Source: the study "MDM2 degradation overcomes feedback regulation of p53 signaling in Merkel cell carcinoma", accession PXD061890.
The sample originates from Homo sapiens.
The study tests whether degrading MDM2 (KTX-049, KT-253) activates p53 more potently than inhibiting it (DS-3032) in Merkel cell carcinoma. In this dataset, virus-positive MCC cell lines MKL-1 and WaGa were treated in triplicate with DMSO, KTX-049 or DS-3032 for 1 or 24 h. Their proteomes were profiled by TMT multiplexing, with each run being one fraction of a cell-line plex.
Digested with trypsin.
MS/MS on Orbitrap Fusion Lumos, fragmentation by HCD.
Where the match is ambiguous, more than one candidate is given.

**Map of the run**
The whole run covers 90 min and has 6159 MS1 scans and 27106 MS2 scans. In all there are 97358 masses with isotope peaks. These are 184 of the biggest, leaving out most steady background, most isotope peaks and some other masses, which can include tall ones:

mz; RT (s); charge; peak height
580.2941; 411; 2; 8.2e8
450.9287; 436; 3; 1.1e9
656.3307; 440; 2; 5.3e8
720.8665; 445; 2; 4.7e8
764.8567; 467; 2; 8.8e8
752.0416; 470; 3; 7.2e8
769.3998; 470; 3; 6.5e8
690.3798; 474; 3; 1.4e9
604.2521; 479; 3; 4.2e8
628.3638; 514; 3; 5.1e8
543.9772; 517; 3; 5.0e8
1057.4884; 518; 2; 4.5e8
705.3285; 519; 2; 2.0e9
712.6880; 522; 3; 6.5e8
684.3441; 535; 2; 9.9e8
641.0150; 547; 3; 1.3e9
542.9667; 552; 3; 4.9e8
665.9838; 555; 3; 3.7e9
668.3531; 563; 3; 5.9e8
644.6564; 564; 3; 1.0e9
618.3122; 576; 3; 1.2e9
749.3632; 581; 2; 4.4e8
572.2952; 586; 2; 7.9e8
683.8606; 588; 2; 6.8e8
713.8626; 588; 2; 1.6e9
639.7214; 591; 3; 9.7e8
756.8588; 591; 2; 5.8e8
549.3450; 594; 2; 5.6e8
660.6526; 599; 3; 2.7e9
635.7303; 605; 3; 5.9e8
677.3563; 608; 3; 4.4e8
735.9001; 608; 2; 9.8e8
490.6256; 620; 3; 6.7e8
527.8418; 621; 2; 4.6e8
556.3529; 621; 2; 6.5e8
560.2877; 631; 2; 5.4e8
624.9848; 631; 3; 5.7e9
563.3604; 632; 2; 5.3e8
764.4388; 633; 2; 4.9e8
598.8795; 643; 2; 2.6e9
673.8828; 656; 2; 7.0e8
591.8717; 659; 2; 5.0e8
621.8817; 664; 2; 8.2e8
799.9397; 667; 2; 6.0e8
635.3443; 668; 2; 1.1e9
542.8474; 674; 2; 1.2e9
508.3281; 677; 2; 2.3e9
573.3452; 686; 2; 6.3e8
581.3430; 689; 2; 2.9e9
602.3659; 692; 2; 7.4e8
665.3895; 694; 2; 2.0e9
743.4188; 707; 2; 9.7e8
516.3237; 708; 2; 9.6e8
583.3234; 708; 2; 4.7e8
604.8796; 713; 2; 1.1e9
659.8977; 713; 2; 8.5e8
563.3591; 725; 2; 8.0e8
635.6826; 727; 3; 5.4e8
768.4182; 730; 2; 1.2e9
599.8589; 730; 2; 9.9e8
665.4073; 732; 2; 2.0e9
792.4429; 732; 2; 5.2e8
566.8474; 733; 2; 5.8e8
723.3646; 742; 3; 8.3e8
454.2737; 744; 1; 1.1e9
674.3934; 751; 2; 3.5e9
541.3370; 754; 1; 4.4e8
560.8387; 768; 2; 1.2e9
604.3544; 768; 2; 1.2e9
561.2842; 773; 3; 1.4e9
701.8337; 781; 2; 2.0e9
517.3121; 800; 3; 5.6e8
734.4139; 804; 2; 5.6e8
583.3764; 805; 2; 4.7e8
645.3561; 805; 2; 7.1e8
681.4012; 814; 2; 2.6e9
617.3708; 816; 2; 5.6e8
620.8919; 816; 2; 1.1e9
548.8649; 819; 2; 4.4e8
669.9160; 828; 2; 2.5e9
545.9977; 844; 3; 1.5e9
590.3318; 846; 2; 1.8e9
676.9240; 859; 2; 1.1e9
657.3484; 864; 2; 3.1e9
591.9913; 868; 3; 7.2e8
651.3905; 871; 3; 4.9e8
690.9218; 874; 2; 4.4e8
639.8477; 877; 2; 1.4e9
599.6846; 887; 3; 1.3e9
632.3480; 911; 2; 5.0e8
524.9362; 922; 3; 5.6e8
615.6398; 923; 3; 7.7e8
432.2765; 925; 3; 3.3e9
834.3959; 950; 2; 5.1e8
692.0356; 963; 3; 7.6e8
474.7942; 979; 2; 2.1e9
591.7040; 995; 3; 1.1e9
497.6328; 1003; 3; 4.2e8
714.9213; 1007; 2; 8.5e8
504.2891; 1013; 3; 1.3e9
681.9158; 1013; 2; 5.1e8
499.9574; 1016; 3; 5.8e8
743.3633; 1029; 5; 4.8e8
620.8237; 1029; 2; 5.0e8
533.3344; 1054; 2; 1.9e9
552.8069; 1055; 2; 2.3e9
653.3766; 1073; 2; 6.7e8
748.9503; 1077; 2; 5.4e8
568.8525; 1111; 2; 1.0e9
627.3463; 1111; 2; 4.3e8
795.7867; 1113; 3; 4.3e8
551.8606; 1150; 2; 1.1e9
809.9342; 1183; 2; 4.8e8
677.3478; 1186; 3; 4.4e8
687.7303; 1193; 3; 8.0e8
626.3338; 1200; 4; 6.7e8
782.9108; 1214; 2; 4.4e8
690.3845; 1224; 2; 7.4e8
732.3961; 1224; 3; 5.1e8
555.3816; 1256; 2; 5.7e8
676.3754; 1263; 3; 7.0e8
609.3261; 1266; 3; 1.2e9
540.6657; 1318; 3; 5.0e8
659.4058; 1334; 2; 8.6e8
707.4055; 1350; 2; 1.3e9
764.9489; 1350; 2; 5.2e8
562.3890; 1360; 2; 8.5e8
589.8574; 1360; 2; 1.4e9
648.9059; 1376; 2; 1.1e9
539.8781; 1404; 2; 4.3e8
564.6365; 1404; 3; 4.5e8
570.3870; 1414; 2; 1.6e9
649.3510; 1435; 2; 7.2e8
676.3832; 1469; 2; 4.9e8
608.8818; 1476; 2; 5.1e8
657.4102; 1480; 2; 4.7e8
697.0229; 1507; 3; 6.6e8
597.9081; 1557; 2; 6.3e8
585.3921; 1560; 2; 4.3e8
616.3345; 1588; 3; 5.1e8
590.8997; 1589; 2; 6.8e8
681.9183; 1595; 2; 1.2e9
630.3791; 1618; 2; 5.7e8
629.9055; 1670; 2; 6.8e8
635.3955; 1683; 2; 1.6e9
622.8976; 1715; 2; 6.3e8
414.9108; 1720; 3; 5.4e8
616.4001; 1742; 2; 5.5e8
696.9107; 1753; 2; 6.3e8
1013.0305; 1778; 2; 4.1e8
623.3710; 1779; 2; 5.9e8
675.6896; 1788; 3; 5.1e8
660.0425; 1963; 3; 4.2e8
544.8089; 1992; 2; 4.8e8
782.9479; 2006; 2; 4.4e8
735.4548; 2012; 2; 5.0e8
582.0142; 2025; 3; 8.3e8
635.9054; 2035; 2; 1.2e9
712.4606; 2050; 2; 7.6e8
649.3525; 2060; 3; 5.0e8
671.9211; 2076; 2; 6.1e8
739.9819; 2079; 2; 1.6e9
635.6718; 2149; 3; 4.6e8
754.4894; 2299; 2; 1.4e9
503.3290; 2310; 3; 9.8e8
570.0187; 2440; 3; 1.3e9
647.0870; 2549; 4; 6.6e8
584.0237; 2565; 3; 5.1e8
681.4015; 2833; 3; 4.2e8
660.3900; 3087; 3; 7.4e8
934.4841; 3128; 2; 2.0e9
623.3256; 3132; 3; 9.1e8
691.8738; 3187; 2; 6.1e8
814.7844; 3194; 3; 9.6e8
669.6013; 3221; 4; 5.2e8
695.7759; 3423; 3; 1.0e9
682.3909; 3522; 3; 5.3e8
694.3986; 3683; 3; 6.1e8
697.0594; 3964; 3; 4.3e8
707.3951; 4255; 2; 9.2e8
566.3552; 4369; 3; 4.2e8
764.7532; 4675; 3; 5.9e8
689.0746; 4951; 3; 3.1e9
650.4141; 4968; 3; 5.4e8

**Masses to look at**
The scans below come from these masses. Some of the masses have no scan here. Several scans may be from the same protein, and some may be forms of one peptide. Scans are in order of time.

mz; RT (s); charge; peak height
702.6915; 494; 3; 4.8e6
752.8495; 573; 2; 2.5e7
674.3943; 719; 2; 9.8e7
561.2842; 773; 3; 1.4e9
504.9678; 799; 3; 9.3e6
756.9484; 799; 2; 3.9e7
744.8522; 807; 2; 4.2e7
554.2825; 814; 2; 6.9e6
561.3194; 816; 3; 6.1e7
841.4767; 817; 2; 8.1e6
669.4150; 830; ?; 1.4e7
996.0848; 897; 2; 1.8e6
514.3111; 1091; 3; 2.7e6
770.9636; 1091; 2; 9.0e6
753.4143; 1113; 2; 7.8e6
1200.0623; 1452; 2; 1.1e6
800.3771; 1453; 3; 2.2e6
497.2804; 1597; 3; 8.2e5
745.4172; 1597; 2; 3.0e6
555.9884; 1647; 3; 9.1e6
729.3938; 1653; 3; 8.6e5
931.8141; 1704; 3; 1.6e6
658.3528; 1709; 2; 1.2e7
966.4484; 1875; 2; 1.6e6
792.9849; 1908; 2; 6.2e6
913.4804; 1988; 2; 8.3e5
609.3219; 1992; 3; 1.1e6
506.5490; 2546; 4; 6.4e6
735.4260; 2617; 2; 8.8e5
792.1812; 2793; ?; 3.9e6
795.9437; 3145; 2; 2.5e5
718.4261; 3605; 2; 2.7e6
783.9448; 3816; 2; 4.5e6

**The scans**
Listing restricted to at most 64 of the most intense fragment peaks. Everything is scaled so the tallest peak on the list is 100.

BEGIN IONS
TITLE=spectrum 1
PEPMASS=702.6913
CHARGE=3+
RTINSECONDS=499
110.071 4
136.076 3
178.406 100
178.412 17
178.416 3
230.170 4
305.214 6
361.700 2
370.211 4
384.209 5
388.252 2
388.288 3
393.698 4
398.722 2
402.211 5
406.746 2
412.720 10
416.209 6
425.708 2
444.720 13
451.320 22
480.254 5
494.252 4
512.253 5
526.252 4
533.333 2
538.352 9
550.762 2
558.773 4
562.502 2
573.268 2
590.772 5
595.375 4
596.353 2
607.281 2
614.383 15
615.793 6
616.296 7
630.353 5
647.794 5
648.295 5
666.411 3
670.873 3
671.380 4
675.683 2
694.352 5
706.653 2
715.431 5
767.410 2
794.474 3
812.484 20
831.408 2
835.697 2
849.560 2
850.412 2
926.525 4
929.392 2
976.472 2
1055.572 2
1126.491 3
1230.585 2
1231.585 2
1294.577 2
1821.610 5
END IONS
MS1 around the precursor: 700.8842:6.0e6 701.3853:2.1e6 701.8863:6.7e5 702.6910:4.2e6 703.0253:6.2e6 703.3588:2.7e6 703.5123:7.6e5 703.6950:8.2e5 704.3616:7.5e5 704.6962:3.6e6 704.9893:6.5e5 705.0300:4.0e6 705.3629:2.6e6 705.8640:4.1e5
Call: (tmtpro)-M(ox)QNHGYENPTYK(tmtpro) [almost certain, 99%]
Ions assigned:
451.32  y1 +K(tmtpro)
614.38  y2 +Y
715.43  y3 +T
812.48  y4 +P
406.75  y4++
926.53  y5 +N
1055.57  y6 +E
694.35  b3 +(tmtpro)-M(ox)QN
831.41  b4 +H
416.21  b4++
444.72  b5++ +G
526.25  b6++ +Y
590.77  b7++ +E
1294.58  b8 +N
647.79  b8++
794.47  y4-H2O
630.35  b3-CH4SO
767.41  b4-CH4SO
1230.59  b8-CH4SO
110.07  immonium H
136.08  immonium Y
305.21  intact tag
648.30  b8++ M+1
1231.59  b8-CH4SO M+1

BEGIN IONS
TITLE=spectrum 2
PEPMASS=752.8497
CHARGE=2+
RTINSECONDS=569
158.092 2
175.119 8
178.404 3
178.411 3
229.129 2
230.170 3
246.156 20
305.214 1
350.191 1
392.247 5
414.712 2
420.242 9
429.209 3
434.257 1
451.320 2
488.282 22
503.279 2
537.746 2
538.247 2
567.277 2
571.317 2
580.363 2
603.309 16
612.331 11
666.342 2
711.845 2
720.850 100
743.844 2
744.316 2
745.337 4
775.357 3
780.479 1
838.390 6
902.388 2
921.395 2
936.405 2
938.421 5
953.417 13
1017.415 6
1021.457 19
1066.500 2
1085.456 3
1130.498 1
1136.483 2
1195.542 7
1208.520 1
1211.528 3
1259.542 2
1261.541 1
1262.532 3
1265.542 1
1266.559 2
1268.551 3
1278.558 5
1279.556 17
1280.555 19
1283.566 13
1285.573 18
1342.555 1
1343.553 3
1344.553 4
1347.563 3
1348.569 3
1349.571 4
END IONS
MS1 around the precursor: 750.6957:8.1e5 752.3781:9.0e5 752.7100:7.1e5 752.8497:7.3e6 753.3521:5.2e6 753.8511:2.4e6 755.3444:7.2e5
Call: (tmtpro)-DM(ox)YGDDLEAR [almost certain, 99%]
Ions assigned:
175.12  y1 +R
246.16  y2 +A
488.28  y4 +LE
603.31  y5 +D
775.36  y7 +GD
938.42  y8 +Y
1085.46  y9 +M(ox)
420.24  b1 +(tmtpro)-D
567.28  b2 +M(ox)
902.39  b5 +YGD
1017.42  b6 +D
1130.50  b7 +L
1259.54  b8 +E
158.09  y1-NH3
229.13  y2-NH3
921.40  y8-NH3
1021.46  y9-CH4SO
503.28  b2-CH4SO
666.34  b3-CH4SO
838.39  b5-CH4SO
953.42  b6-CH4SO
1066.50  b7-CH4SO
1195.54  b8-CH4SO
392.25  a1
720.85  precursor-CH4SO++
743.84  precursor-H2O++
305.21  intact tag

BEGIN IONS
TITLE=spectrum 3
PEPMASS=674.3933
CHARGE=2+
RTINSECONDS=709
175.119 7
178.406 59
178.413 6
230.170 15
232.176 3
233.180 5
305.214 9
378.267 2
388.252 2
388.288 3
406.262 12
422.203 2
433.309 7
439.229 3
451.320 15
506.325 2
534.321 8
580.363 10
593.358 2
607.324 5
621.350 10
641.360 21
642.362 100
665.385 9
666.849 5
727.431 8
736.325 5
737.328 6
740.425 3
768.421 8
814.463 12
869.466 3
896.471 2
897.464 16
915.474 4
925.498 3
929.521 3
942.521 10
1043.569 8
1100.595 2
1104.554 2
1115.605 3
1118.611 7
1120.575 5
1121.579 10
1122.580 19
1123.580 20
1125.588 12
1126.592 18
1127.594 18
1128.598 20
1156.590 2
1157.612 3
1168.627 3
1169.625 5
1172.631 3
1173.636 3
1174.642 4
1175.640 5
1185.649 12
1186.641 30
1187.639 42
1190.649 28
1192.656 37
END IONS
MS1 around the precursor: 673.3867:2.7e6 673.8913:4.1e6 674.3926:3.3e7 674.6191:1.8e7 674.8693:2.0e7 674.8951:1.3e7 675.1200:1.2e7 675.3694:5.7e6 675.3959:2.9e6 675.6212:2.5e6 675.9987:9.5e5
Call: (tmtpro)-TGASFQ(deam)K(tmtpro) [almost certain, 99%]
Ions assigned:
451.32  y1 +K(tmtpro)
580.36  y2 +Q(deam)
727.43  y3 +F
814.46  y4 +S
942.52  y6 +GA
406.26  b1 +(tmtpro)-T
534.32  b3 +GA
621.35  b4 +S
768.42  b5 +F
897.46  b6 +Q(deam)
433.31  y1-H2O
925.50  y6-NH3
378.27  a1
506.33  a3
593.36  a4
740.43  a5
869.47  a6
665.39  precursor-H2O++
305.21  intact tag

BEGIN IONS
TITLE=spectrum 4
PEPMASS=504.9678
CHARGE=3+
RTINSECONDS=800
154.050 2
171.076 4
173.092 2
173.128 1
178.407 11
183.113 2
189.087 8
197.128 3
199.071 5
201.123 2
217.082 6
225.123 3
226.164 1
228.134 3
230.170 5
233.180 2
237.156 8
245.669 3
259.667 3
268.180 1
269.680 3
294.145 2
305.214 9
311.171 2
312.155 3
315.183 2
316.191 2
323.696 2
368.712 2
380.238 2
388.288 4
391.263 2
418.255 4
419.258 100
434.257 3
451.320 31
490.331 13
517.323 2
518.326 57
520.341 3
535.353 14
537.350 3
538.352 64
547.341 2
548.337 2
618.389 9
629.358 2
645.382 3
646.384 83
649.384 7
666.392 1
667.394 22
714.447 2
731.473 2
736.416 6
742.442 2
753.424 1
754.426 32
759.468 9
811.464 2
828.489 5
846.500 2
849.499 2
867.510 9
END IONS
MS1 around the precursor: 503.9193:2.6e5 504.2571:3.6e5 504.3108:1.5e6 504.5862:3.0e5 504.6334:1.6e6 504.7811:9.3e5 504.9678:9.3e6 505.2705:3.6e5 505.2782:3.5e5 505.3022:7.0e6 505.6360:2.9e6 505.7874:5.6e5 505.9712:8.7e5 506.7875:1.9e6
Call: (tmtpro)-NVQLSESK(tmtpro) [almost certain, 99%]
Ions assigned:
451.32  y1 +K(tmtpro)
226.16  y1++
538.35  y2 +S
269.68  y2++
667.39  y3 +E
754.43  y4 +S
867.51  y5 +L
434.26  y5++
419.26  b1 +(tmtpro)-N
518.33  b2 +V
646.38  b3 +Q
759.47  b4 +L
846.50  b5 +S
520.34  y2-H2O
649.38  y3-H2O
736.42  y4-H2O
368.71  y4-H2O++
849.50  y5-H2O
629.36  b3-NH3
742.44  b4-NH3
828.49  b5-H2O
391.26  a1
490.33  a2
618.39  a3
731.47  a4
173.13  internal-LS-CO
183.11  internal-LS-H2O
189.09  internal-SE-CO
199.07  internal-SE-H2O
201.12  internal-LS
217.08  internal-SE
228.13  internal-VQ
305.21  intact tag

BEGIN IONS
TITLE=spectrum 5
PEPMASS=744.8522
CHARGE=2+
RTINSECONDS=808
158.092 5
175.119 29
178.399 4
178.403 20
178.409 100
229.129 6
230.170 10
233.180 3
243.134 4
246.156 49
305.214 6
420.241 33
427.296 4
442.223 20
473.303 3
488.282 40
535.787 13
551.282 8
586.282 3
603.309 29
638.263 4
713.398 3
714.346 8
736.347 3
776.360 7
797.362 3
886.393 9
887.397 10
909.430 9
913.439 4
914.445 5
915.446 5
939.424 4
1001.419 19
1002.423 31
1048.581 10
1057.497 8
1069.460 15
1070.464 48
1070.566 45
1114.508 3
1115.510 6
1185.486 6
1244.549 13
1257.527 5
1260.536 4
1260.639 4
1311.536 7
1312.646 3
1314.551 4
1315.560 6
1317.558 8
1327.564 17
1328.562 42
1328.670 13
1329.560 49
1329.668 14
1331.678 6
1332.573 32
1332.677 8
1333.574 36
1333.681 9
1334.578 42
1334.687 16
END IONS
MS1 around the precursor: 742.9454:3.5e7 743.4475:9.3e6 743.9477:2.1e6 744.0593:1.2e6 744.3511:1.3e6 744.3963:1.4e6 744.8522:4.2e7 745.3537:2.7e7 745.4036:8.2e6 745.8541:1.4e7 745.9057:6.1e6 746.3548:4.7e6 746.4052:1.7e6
Compared with scan 2, this peptide measures about 15.99 Da lighter. Shared peaks include that scan's b1, y1, y2, y4 and y5. Shifted by that mass: that scan's b2 to 551.28, b5 to 886.39, b6 to 1001.42, b7 to 1114.51, y9 to 1069.46.
Call: (tmtpro)-DMYGDDLEAR [almost certain, 99%]
Ions assigned:
175.12  y1 +R
246.16  y2 +A
488.28  y4 +LE
603.31  y5 +D
1069.46  y9
420.24  b1 +(tmtpro)-D
551.28  b2 +M
714.35  b3 +Y
886.39  b5 +GD
1001.42  b6 +D
1114.51  b7 +L
158.09  y1-NH3
229.13  y2-NH3
586.28  y5-NH3
305.21  intact tag
887.40  b5 M+1

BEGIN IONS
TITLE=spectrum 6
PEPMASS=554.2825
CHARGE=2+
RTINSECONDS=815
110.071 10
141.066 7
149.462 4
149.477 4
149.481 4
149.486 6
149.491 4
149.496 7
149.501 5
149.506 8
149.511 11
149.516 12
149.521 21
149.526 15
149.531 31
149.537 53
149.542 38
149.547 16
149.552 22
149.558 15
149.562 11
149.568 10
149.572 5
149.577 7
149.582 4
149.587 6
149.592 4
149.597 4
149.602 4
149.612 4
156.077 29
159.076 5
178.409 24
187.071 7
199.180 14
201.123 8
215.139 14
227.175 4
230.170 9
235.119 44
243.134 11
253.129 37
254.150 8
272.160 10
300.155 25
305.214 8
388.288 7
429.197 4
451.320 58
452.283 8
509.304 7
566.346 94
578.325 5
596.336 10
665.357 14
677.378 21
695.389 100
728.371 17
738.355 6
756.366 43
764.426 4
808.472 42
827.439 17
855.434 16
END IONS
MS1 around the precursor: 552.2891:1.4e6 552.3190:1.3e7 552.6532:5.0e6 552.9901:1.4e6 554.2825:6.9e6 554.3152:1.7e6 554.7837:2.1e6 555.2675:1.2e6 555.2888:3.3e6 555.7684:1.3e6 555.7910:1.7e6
Call: (tmtpro)-FGSC(cam)VPH [almost certain, 99%]
Ions assigned:
156.08  y1 +H
253.13  y2 +P
452.28  b1 +(tmtpro)-F
509.30  b2 +G
596.34  b3 +S
756.37  b4 +C(cam)
855.43  b5 +V
235.12  y2-H2O
578.33  b3-H2O
738.36  b4-H2O
728.37  a4
827.44  a5
110.07  immonium H
305.21  intact tag

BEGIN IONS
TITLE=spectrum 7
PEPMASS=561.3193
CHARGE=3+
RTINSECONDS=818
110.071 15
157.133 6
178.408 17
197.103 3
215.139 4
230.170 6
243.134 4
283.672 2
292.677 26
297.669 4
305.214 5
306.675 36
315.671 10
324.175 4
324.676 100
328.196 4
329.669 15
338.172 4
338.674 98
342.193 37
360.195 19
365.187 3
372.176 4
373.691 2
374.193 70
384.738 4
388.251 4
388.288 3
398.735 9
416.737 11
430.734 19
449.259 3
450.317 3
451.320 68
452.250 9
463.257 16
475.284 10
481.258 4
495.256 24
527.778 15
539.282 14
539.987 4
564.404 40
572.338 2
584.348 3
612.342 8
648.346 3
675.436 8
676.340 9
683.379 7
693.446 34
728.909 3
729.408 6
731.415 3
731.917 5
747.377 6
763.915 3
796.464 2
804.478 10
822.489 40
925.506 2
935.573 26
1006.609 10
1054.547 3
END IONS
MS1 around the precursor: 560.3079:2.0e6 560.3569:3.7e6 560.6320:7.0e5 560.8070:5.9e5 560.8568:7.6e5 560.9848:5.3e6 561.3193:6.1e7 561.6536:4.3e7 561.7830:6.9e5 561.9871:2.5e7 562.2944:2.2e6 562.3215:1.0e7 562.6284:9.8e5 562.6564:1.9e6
Call: (tmtpro)-M(ox)SHALEEIK(tmtpro) [almost certain, 99%]
Ions assigned:
451.32  y1 +K(tmtpro)
564.40  y2 +I
693.45  y3 +E
822.49  y4 +E
935.57  y5 +L
1006.61  y6 +A
572.34  y7++ +H
452.25  b1 +(tmtpro)-M(ox)
539.28  b2 +S
676.34  b3 +H
338.67  b3++
747.38  b4 +A
374.19  b4++
430.73  b5++ +L
495.26  b6++ +E
675.44  y3-H2O
804.48  y4-H2O
475.28  b2-CH4SO
612.34  b3-CH4SO
329.67  b3-H2O++
683.38  b4-CH4SO
365.19  b4-H2O++
796.46  b5-CH4SO
925.51  b6-CH4SO
1054.55  b7-CH4SO
648.35  a3
539.99  precursor-CH4SO+++
215.14  internal-LE-CO
243.13  internal-LE
372.18  internal-LEE
110.07  immonium H
305.21  intact tag

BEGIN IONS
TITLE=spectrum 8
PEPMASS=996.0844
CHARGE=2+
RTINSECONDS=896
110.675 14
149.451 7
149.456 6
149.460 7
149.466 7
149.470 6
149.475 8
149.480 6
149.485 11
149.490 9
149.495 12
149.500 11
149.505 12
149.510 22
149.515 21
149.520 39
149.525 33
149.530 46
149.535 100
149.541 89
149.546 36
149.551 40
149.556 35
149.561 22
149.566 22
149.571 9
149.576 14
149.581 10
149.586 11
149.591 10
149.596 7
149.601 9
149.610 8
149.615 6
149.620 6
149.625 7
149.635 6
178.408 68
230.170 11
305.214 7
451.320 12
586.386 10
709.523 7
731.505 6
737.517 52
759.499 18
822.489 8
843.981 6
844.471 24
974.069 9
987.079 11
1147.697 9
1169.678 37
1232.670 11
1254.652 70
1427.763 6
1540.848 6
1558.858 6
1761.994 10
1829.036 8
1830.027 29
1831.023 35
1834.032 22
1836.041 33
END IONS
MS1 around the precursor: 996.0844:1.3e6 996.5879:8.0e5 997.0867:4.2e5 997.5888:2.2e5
Call: (tmtpro)-K(tmtpro)PPTDEELK(tmtpro) and a sodium ion in place of a proton (+21.982 Da), position not fixed by the fragments [highly likely, 90%]
Ions assigned:
451.32  y1 +K(tmtpro)
844.47  y4 +EE(na)L
1254.65  y8
737.52  b1 +(tmtpro)-K(tmtpro)
1147.70  b5
1427.76  b7 +EE(na)
1540.85  b8 +L
709.52  a1
987.08  precursor-H2O++
305.21  intact tag

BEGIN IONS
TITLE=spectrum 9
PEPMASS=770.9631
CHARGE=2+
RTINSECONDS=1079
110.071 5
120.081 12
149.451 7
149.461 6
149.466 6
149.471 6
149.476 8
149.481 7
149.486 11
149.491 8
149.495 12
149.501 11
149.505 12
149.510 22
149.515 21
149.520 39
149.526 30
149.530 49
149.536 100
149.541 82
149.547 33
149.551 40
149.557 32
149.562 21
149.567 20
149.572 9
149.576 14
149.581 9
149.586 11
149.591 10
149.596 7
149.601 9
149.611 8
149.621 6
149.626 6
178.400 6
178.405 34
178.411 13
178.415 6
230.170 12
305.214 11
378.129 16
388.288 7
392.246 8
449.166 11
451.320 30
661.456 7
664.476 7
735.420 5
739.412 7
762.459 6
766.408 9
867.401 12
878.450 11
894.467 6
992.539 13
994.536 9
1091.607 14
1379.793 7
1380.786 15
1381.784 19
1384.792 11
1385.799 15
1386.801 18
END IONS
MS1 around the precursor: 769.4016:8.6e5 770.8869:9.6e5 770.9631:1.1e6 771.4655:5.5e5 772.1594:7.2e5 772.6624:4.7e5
Call: (tmtpro)-SGVNSELVK(tmtpro) [highly likely, 90%]
Ions assigned:
451.32  y1 +K(tmtpro)
392.25  b1 +(tmtpro)-S
878.45  b6
762.46  precursor-NH3++
305.21  intact tag

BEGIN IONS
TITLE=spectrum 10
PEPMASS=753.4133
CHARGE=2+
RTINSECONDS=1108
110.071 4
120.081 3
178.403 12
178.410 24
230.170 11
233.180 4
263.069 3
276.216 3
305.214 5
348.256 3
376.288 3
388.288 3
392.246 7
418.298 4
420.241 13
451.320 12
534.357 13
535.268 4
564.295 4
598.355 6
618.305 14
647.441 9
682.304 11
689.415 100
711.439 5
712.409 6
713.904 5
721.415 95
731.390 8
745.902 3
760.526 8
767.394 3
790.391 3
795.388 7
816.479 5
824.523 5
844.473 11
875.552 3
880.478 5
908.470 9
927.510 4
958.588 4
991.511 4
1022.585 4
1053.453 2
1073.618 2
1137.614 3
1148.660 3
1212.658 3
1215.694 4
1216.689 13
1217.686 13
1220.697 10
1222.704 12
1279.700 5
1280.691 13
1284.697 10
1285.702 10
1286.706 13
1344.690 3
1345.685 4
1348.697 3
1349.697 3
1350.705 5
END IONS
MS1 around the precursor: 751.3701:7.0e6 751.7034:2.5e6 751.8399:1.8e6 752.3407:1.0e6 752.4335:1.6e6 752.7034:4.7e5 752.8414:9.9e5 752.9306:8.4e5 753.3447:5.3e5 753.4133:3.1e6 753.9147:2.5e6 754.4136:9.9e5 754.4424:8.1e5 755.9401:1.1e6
Call: (tmtpro)-DM(ox)DIIM(ox)K(tmtpro) [highly likely, 90%]
Ions assigned:
451.32  y1 +K(tmtpro)
598.36  y2 +M(ox)
711.44  y3 +I
824.52  y4 +I
420.24  b1 +(tmtpro)-D
682.30  b3 +M(ox)D
795.39  b4 +I
908.47  b5 +I
534.36  y2-CH4SO
647.44  y3-CH4SO
760.53  y4-CH4SO
875.55  y5-CH4SO
1022.59  y6-CH4SO
618.31  b3-CH4SO
731.39  b4-CH4SO
844.47  b5-CH4SO
991.51  b6-CH4SO
392.25  a1
767.39  a4
880.48  a5
721.42  precursor-CH4SO++
305.21  intact tag

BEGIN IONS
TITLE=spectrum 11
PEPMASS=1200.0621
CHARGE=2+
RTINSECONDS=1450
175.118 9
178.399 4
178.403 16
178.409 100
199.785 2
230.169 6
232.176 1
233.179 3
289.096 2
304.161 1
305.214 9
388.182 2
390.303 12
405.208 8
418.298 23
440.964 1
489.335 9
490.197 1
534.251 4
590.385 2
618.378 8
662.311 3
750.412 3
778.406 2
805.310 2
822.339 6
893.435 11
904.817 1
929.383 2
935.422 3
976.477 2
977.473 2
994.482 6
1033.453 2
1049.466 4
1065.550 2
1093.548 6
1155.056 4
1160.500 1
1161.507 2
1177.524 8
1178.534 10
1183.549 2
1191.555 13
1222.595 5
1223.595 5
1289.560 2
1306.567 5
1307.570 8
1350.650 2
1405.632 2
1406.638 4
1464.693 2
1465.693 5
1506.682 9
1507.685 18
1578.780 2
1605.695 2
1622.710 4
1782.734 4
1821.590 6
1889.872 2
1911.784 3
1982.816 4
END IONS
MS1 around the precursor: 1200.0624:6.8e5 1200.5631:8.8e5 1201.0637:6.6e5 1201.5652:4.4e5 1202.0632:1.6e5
Call: (tmtpro)-LAEC(cam)DTVEQNIC(cam)QETER [almost certain, 99%]
Ions assigned:
175.12  y1 +R
304.16  y2 +E
405.21  y3 +T
534.25  y4 +E
662.31  y5 +Q
822.34  y6 +C(cam)
935.42  y7 +I
1049.47  y8 +N
1177.52  y9 +Q
1306.57  y10 +E
1405.63  y11 +V
1506.68  y12 +T
418.30  b1 +(tmtpro)-L
489.34  b2 +A
618.38  b3 +E
778.41  b4 +C(cam)
893.44  b5 +D
994.48  b6 +T
1093.55  b7 +V
1222.60  b8 +E
1350.65  b9 +Q
1464.69  b10 +N
388.18  y3-NH3
805.31  y6-NH3
1160.50  y9-NH3
976.48  b6-H2O
390.30  a1
590.39  a3
750.41  a4
1065.55  a7
1191.56  precursor-NH3++
289.10  internal-C(cam)Q
305.21  intact tag
977.47  b6-H2O M+1
1178.53  y9 M+1
1223.60  b8 M+1
1307.57  y10 M+1

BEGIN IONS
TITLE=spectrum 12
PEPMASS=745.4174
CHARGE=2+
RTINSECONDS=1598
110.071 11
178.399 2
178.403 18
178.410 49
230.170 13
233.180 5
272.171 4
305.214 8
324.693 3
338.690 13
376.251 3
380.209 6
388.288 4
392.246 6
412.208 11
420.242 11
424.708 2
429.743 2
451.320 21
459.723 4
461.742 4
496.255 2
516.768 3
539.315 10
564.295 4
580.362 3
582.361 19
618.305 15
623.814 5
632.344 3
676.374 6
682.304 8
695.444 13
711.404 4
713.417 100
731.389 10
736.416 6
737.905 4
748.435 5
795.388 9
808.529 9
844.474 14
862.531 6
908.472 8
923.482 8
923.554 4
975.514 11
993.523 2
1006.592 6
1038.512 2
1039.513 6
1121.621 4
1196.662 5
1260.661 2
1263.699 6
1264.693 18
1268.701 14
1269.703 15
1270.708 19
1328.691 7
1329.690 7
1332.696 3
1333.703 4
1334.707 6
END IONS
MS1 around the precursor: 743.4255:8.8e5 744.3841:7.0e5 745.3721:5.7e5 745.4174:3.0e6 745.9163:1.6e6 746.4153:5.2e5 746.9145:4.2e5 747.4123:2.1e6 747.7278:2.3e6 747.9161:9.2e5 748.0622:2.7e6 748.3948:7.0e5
Against scan 10, the neutral mass is about 15.99 Da lighter. Shared peaks include scan 10's b1, b3, b4, b5 and y1. Shifted by that mass: that scan's y2 to 582.36, y3 to 695.44, y4 to 808.53.
Call: (tmtpro)-DM(ox)DIIMK(tmtpro) [almost certain, 99%]
Ions assigned:
451.32  y1 +K(tmtpro)
582.36  y2 +M
695.44  y3 +I
808.53  y4 +I
923.55  y5 +D
420.24  b1 +(tmtpro)-D
682.30  b3 +M(ox)D
795.39  b4 +I
908.47  b5 +I
1039.51  b6 +M
1006.59  y6-CH4SO
618.31  b3-CH4SO
731.39  b4-CH4SO
844.47  b5-CH4SO
975.51  b6-CH4SO
392.25  a1
713.42  precursor-CH4SO++
736.42  precursor-H2O++
305.21  intact tag
Probable second peptide in the scan: (tmtpro)-AYHM(ox)VC(cam)LDPDMEK(tmtpro), 3+, precursor 745.04. Ions: b2 539.32, y2 580.36, b3 676.37, y3 711.40, y5 923.48, y6 1038.51

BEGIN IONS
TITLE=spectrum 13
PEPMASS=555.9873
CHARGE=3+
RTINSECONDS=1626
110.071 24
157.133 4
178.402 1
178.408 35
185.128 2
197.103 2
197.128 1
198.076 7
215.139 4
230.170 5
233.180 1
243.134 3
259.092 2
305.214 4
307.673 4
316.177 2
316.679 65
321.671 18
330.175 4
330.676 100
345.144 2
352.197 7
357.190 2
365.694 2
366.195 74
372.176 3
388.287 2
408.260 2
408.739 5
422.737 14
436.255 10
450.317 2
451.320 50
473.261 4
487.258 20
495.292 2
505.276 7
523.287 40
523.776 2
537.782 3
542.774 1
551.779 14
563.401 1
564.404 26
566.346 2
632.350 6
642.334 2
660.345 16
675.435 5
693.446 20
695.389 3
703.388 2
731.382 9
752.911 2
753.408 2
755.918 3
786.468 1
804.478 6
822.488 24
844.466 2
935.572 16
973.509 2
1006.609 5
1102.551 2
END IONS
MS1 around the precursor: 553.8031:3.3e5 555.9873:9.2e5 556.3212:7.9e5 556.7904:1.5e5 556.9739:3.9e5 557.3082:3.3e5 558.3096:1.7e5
Relative to scan 7, this peptide measures about 16.00 Da lighter. Recurring here: that scan's y1, y2, y3, y4, y5 and y6. Shifted by that mass, divided by the ion's charge: scan 7's b1 to 436.26, b2 to 523.29, b3 to 660.35, b3++ to 330.68, b4 to 731.38.
Call: (tmtpro)-MSHALEEIK(tmtpro) [almost certain, 99%]
Ions assigned:
451.32  y1 +K(tmtpro)
564.40  y2 +I
693.45  y3 +E
822.49  y4 +E
935.57  y5 +L
1006.61  y6 +A
436.26  b1 +(tmtpro)-M
523.29  b2 +S
660.35  b3 +H
330.68  b3++
731.38  b4 +A
366.20  b4++
844.47  b5 +L
422.74  b5++
973.51  b6 +E
487.26  b6++
1102.55  b7 +E
551.78  b7++
675.44  y3-H2O
804.48  y4-H2O
505.28  b2-H2O
642.33  b3-H2O
321.67  b3-H2O++
357.19  b4-H2O++
542.77  b7-H2O++
408.26  a1
495.29  a2
632.35  a3
703.39  a4
157.13  internal-AL-CO
185.13  internal-AL
215.14  internal-LE-CO
243.13  internal-LE
259.09  internal-EE
372.18  internal-LEE
110.07  immonium H
305.21  intact tag

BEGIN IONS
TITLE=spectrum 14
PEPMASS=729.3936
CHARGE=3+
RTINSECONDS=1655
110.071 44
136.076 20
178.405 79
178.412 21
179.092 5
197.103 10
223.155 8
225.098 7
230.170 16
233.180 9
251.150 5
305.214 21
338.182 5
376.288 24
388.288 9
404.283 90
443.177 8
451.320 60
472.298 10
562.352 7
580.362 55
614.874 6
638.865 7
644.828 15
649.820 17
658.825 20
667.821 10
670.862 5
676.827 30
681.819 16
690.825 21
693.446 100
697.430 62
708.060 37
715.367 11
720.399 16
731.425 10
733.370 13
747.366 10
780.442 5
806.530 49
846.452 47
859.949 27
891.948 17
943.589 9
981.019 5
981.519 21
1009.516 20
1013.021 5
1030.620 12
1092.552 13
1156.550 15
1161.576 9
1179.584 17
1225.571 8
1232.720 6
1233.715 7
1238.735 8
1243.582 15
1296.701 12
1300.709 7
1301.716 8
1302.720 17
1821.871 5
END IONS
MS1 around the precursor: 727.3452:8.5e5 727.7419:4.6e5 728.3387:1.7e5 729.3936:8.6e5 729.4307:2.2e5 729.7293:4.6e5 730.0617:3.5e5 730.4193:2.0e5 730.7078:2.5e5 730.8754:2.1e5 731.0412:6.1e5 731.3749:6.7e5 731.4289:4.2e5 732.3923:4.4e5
Call: (tmtpro)-VPTEDYM(ox)SHIIEK(tmtpro) [almost certain, 99%]
Ions assigned:
451.32  y1 +K(tmtpro)
580.36  y2 +E
693.45  y3 +I
806.53  y4 +I
943.59  y5 +H
472.30  y5++
1030.62  y6 +S
670.86  y8++ +YM(ox)
891.95  y12++
404.28  b1 +(tmtpro)-V
731.43  b4 +PTE
846.45  b5 +D
1009.52  b6 +Y
1156.55  b7 +M(ox)
1243.58  b8 +S
690.83  b9++ +H
747.37  b10++ +I
562.35  y2-H2O
638.87  y8-CH4SO++
859.95  y12-CH4SO++
1092.55  b7-CH4SO
1179.58  b8-CH4SO
1225.57  b8-H2O
681.82  b9-H2O++
376.29  a1
981.52  a6
708.06  precursor-CH4SO+++
197.10  internal-SH-CO
223.16  internal-HI-CO
225.10  internal-SH
251.15  internal-HI
338.18  internal-SHI
443.18  internal-PTED
110.07  immonium H
136.08  immonium Y
305.21  intact tag

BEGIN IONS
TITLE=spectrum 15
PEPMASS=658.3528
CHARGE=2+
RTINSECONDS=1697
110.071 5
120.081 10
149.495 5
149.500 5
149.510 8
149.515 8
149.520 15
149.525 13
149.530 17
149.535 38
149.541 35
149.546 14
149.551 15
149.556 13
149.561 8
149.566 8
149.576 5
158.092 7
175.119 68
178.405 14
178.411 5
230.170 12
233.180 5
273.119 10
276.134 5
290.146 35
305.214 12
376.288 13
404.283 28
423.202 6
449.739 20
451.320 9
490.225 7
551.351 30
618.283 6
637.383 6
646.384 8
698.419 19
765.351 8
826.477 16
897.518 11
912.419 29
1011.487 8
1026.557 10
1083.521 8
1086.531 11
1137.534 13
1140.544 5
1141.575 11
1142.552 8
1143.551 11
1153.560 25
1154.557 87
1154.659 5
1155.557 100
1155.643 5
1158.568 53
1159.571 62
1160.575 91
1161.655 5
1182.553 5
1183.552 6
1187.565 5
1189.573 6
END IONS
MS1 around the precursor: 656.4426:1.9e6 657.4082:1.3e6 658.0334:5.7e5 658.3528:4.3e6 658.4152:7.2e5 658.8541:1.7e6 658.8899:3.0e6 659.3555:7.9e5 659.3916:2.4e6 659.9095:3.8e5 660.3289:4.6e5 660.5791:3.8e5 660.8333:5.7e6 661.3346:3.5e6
Call: (tmtpro)-VFFQAEDR [almost certain, 99%]
Ions assigned:
175.12  y1 +R
290.15  y2 +D
490.23  y4 +AE
618.28  y5 +Q
765.35  y6 +F
912.42  y7 +F
404.28  b1 +(tmtpro)-V
551.35  b2 +F
698.42  b3 +F
826.48  b4 +Q
897.52  b5 +A
1026.56  b6 +E
1141.58  b7 +D
158.09  y1-NH3
273.12  y2-NH3
376.29  a1
423.20  internal-FFQ
120.08  immonium F
305.21  intact tag

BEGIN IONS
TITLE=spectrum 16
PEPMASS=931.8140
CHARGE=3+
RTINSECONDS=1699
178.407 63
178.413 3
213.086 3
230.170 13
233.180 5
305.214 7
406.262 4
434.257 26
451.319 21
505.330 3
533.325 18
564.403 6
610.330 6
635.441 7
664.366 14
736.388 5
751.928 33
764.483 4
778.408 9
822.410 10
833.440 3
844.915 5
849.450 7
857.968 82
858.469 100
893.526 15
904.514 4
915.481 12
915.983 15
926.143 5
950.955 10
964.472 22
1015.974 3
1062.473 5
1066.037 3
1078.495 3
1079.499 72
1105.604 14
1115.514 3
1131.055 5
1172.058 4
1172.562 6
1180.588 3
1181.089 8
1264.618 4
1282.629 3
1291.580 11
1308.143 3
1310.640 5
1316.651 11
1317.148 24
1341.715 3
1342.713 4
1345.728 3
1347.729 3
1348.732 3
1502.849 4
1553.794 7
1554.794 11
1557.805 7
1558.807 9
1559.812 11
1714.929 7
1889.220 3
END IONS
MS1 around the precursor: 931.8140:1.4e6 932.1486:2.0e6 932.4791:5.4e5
Call: (tmtpro)-EVMNADDPDLQRPDEEAIK(tmtpro) [almost certain, 99%]
Ions assigned:
451.32  y1 +K(tmtpro)
564.40  y2 +I
635.44  y3 +A
764.48  y4 +E
893.53  y5 +E
1105.60  y7 +PD
1502.85  y10 +LQR
751.93  y10++
1714.93  y12 +PD
857.97  y12++
915.48  y13++ +D
1131.06  y17++
1180.59  y18++ +V
434.26  b1 +(tmtpro)-E
533.33  b2 +V
664.37  b3 +M
778.41  b4 +N
849.45  b5 +A
964.47  b6 +D
1079.50  b7 +D
1291.58  b9 +PD
844.92  b12++ +LQR
950.96  b14++ +PD
1115.51  b17++ +EEA
1172.06  b18++ +I
1062.47  b7-NH3
406.26  a1
505.33  a2
926.14  precursor-NH3+++
213.09  internal-DP
610.33  internal-PDLQR
305.21  intact tag
858.47  y12++ M+1
915.98  y13++ M+1
1172.56  b18++ M+1

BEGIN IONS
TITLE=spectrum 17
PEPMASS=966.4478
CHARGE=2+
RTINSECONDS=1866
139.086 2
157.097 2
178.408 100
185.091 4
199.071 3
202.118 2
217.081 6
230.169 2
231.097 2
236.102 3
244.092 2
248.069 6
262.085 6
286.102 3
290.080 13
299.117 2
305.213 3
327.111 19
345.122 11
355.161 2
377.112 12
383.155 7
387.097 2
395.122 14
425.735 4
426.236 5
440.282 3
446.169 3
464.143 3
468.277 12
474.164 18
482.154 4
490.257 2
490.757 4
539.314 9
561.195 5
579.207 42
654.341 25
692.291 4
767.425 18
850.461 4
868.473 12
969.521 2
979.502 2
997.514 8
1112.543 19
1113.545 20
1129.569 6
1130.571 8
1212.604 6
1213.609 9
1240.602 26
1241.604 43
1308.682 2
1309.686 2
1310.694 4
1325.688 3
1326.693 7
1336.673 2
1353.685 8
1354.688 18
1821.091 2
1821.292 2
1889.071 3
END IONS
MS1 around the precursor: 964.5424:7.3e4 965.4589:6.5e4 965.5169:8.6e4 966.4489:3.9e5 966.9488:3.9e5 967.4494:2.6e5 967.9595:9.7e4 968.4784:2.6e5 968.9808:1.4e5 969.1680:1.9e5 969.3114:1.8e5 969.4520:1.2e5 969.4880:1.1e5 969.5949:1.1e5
Call: (tmtpro)-YADLTEDQLPSC(cam)ES [almost certain, 99%]
Ions assigned:
395.12  y3 +C(cam)ES
482.15  y4 +S
579.21  y5 +P
692.29  y6 +L
468.28  b1 +(tmtpro)-Y
539.31  b2 +A
654.34  b3 +D
767.43  b4 +L
868.47  b5 +T
997.51  b6 +E
1112.54  b7 +D
1240.60  b8 +Q
1353.69  b9 +L
217.08  y2-H2O
377.11  y3-H2O
464.14  y4-H2O
561.20  y5-H2O
850.46  b5-H2O
979.50  b6-H2O
440.28  a1
969.52  a6
1212.60  a8
1325.69  a9
327.11  internal-PSC(cam)-H2O
345.12  internal-PSC(cam)
426.24  internal-QLPS
474.16  internal-PSC(cam)E
305.21  intact tag
1113.55  b7 M+1
1213.61  a8 M+1

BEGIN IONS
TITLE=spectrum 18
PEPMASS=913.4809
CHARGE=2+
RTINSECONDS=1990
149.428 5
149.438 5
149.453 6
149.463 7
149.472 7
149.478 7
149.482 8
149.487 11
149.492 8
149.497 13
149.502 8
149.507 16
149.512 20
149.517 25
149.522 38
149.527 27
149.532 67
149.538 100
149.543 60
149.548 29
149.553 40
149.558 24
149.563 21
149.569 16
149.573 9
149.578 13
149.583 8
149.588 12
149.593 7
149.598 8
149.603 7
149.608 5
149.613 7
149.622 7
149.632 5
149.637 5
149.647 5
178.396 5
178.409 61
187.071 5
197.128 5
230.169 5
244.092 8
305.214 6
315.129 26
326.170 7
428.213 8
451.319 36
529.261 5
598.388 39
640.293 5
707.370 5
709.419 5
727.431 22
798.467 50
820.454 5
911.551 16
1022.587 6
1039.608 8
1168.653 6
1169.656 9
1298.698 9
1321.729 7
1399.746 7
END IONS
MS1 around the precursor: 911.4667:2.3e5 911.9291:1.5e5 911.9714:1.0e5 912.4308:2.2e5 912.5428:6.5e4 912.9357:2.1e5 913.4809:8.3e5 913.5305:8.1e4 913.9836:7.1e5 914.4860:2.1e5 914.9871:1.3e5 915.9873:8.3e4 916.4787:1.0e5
Call: ADQLTEEQIAEFK(tmtpro) [almost certain, 99%]
Ions assigned:
451.32  y1 +K(tmtpro)
598.39  y2 +F
727.43  y3 +E
798.47  y4 +A
911.55  y5 +I
1039.61  y6 +Q
1168.65  y7 +E
187.07  b2 +AD
315.13  b3 +Q
428.21  b4 +L
529.26  b5 +T
709.42  y3-H2O
1022.59  y6-NH3
640.29  b6-H2O
305.21  intact tag

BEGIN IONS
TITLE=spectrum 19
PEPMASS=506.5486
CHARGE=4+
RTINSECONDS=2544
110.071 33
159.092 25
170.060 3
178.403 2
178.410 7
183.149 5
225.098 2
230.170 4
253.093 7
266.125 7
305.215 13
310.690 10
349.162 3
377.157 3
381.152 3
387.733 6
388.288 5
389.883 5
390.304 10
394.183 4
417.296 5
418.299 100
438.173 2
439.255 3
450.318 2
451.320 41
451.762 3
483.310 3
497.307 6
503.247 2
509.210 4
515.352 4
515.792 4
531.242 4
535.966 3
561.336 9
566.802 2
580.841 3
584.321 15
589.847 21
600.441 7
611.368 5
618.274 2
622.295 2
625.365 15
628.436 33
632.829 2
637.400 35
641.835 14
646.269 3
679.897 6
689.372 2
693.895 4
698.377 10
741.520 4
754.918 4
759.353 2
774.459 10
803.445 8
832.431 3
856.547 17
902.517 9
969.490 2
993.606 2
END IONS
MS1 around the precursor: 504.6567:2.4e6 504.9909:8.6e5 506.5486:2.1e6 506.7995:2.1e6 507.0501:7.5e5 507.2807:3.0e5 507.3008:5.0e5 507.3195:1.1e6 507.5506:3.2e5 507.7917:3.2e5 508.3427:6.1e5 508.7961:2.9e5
Call: (tmtpro)-LPLLDHQGAHWK(tmtpro) [almost certain, 99%]
Ions assigned:
451.32  y1 +K(tmtpro)
637.40  y2 +W
774.46  y3 +H
387.73  y3++
902.52  y5 +GA
451.76  y5++
515.79  y6++ +Q
584.32  y7++ +H
389.88  y7+++
641.84  y8++ +D
698.38  y9++ +L
754.92  y10++ +L
803.45  y11++ +P
535.97  y11+++
418.30  b1 +(tmtpro)-L
515.35  b2 +P
628.44  b3 +L
741.52  b4 +L
856.55  b5 +D
993.61  b6 +H
497.31  b6++
561.34  b7++ +Q
589.85  b8++ +G
625.37  b9++ +A
693.90  b10++ +H
310.69  y2-NH3++
632.83  y8-H2O++
689.37  y9-H2O++
580.84  b8-H2O++
390.30  a1
600.44  a3
225.10  internal-DH-CO
253.09  internal-DH
266.13  internal-HQ
381.15  internal-DHQ
394.18  internal-HQGA
438.17  internal-DHQG
439.26  internal-PLLD
110.07  immonium H
159.09  immonium W
305.22  intact tag

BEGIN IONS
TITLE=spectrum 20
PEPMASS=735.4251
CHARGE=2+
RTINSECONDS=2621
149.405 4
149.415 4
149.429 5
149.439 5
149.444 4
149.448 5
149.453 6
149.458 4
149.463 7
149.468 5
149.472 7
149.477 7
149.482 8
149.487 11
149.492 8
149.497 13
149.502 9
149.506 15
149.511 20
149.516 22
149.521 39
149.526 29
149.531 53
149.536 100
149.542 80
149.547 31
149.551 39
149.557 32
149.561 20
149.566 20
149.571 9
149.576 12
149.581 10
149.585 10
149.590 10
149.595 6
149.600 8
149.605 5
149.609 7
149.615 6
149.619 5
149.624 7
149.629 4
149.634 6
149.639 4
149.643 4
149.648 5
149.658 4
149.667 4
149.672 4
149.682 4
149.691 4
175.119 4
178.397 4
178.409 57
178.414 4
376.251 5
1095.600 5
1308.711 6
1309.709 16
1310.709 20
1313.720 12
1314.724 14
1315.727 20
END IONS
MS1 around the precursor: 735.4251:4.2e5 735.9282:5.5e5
Call: (tmtpro)-AFTVVQPTFR [about even, 60%]
Ions assigned:
175.12  y1 +R
376.25  b1 +(tmtpro)-A

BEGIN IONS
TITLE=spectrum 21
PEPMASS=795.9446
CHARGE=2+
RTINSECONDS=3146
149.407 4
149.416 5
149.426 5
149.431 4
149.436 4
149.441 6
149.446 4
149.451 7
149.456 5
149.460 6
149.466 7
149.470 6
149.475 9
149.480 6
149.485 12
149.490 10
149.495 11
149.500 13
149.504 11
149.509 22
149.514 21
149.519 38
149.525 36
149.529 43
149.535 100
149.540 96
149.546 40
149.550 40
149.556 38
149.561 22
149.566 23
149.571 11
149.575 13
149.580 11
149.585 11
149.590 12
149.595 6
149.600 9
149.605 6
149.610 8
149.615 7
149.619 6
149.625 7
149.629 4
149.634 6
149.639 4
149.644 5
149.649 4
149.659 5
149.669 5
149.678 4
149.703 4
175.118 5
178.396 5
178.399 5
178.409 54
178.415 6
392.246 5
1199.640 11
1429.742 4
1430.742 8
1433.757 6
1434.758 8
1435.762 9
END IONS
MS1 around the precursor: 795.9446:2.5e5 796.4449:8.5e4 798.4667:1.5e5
Call: (tmtpro)-SPESVALIWER [about even, 60%]
Ions assigned:
175.12  y1 +R
1199.64  y10
392.25  b1 +(tmtpro)-S

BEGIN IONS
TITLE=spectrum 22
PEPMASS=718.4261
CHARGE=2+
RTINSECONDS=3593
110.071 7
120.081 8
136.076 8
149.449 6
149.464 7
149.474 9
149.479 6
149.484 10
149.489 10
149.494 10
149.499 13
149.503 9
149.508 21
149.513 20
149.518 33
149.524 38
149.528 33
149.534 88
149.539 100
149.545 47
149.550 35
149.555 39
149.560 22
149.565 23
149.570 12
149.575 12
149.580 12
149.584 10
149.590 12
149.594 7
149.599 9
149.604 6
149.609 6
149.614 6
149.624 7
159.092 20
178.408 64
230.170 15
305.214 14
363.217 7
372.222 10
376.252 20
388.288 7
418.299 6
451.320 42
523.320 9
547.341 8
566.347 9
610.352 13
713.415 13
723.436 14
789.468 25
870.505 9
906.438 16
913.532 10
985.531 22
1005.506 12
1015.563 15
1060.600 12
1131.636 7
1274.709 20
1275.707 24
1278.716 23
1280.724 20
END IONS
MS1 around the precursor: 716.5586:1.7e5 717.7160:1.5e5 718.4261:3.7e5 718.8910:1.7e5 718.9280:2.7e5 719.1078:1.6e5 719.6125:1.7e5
Call: (tmtpro)-AFSLFDK(tmtpro) [almost certain, 99%]
Ions assigned:
451.32  y1 +K(tmtpro)
566.35  y2 +D
713.42  y3 +F
913.53  y5 +SL
1060.60  y6 +F
376.25  b1 +(tmtpro)-A
523.32  b2 +F
610.35  b3 +S
723.44  b4 +L
870.51  b5 +F
985.53  b6 +D
120.08  immonium F
305.21  intact tag

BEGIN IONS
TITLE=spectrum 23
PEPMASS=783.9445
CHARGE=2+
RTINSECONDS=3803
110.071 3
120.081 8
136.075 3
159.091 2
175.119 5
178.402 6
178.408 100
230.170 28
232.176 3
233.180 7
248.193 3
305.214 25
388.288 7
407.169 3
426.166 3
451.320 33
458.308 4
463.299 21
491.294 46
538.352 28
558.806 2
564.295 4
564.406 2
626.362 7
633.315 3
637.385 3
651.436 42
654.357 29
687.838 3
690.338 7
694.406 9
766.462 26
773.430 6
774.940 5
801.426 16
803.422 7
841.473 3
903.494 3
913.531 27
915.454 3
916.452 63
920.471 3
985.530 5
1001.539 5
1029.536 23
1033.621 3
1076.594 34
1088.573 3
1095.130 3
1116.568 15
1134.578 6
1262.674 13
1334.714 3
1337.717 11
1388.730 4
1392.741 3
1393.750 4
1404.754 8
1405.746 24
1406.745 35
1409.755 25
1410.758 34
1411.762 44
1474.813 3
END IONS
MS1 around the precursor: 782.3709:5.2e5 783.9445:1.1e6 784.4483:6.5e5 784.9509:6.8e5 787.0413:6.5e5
Call: (tmtpro)-WYFDLSK(tmtpro) [almost certain, 99%]
Ions assigned:
451.32  y1 +K(tmtpro)
538.35  y2 +S
651.44  y3 +L
766.46  y4 +D
913.53  y5 +F
1076.59  y6 +Y
491.29  b1 +(tmtpro)-W
654.36  b2 +Y
801.43  b3 +F
916.45  b4 +D
1029.54  b5 +L
1116.57  b6 +S
463.30  a1
626.36  a2
773.43  a3
1001.54  a5
1088.57  a6
774.94  precursor-H2O++
426.17  internal-YFD
120.08  immonium F
136.08  immonium Y
159.09  immonium W
305.21  intact tag

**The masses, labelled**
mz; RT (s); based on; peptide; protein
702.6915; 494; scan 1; (tmtpro)-M(ox)QNHGYENPTYK(tmtpro); APLP2
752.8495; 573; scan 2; (tmtpro)-DM(ox)YGDDLEAR; SNW1
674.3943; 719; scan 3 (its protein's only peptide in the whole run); (tmtpro)-TGASFQ(deam)K(tmtpro); SCAMP3 (rests on one peptide)
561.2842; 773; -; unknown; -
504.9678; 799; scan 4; (tmtpro)-NVQLSESK(tmtpro); RIOK1
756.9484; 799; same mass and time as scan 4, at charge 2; (tmtpro)-NVQLSESK(tmtpro); RIOK1
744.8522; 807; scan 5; (tmtpro)-DMYGDDLEAR; SNW1
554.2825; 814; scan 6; (tmtpro)-FGSC(cam)VPH; DLG1 (or a close relative)
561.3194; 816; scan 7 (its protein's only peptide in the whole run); (tmtpro)-M(ox)SHALEEIK(tmtpro); KHDRBS2 (rests on one peptide)
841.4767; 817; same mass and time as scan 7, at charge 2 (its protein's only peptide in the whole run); (tmtpro)-M(ox)SHALEEIK(tmtpro); KHDRBS2 (rests on one peptide)
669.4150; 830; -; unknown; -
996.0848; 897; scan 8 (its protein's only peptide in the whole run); (tmtpro)-K(tmtpro)PPTDEELK(tmtpro) and a sodium ion in place of a proton (+21.982 Da), position not fixed by the fragments; DEK (rests on one peptide)
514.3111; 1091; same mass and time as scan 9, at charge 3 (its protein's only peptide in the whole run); (tmtpro)-SGVNSELVK(tmtpro); DEK (rests on one peptide)
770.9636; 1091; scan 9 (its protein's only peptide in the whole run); (tmtpro)-SGVNSELVK(tmtpro); DEK (rests on one peptide)
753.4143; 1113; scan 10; (tmtpro)-DM(ox)DIIM(ox)K(tmtpro); RIOK1
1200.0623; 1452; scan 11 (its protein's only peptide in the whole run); (tmtpro)-LAEC(cam)DTVEQNIC(cam)QETER; BAG1 (rests on one peptide)
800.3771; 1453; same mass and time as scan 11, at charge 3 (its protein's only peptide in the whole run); (tmtpro)-LAEC(cam)DTVEQNIC(cam)QETER; BAG1 (rests on one peptide)
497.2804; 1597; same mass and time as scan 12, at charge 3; (tmtpro)-DM(ox)DIIMK(tmtpro); RIOK1
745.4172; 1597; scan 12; (tmtpro)-DM(ox)DIIMK(tmtpro); RIOK1
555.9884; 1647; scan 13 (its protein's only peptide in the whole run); (tmtpro)-MSHALEEIK(tmtpro); KHDRBS2 (rests on one peptide)
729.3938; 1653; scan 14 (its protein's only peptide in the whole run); (tmtpro)-VPTEDYM(ox)SHIIEK(tmtpro); HS6ST1 (rests on one peptide)
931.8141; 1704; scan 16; (tmtpro)-EVMNADDPDLQRPDEEAIK(tmtpro); SNW1
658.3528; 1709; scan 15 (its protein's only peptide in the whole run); (tmtpro)-VFFQAEDR; ABT1 (rests on one peptide)
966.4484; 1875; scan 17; (tmtpro)-YADLTEDQLPSC(cam)ES; PGAM1
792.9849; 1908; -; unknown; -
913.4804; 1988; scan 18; ADQLTEEQIAEFK(tmtpro); CALM1
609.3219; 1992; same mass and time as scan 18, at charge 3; ADQLTEEQIAEFK(tmtpro); CALM1
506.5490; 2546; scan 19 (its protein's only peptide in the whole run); (tmtpro)-LPLLDHQGAHWK(tmtpro); CLN3 (rests on one peptide)
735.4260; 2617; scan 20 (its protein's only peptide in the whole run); (tmtpro)-AFTVVQPTFR (uncertain); TSEN2, if the peptide is right (rests on one peptide)
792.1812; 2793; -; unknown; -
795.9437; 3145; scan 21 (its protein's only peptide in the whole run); (tmtpro)-SPESVALIWER (uncertain); ACSS1, if the peptide is right (rests on one peptide)
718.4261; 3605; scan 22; (tmtpro)-AFSLFDK(tmtpro); CALM1 (or a close relative)
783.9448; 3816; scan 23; (tmtpro)-WYFDLSK(tmtpro); APLP2

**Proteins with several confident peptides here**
- Scans 1 and 23: 2 peptides of Amyloid beta precursor like protein 2 (APLP2, Q06481). These scans cover residues 326-332 and 745-756 of its 763 residues.
- Scans 2, 5 and 16: 2 peptides of SNW domain-containing protein 1 (SNW1, Q13573). These scans cover residues 123-141 and 457-466 of its 536 residues.
- Scans 4, 10 and 12: 2 peptides of Serine/threonine-protein kinase RIO1 (RIOK1, Q9BRS2). These scans cover residues 292-299 and 443-449 of its 568 residues.
- Scans 8 and 9: 2 peptides of Protein DEK (DEK, P35659). These scans cover residues 169-177 and 318-326 of its 375 residues.
- Scans 18 and 22: 2 peptides of Calmodulin-1 (CALM1, P0DP23). These scans cover residues 2-14 and 16-22 of its 149 residues. 1 of the peptides could also come from a close relative.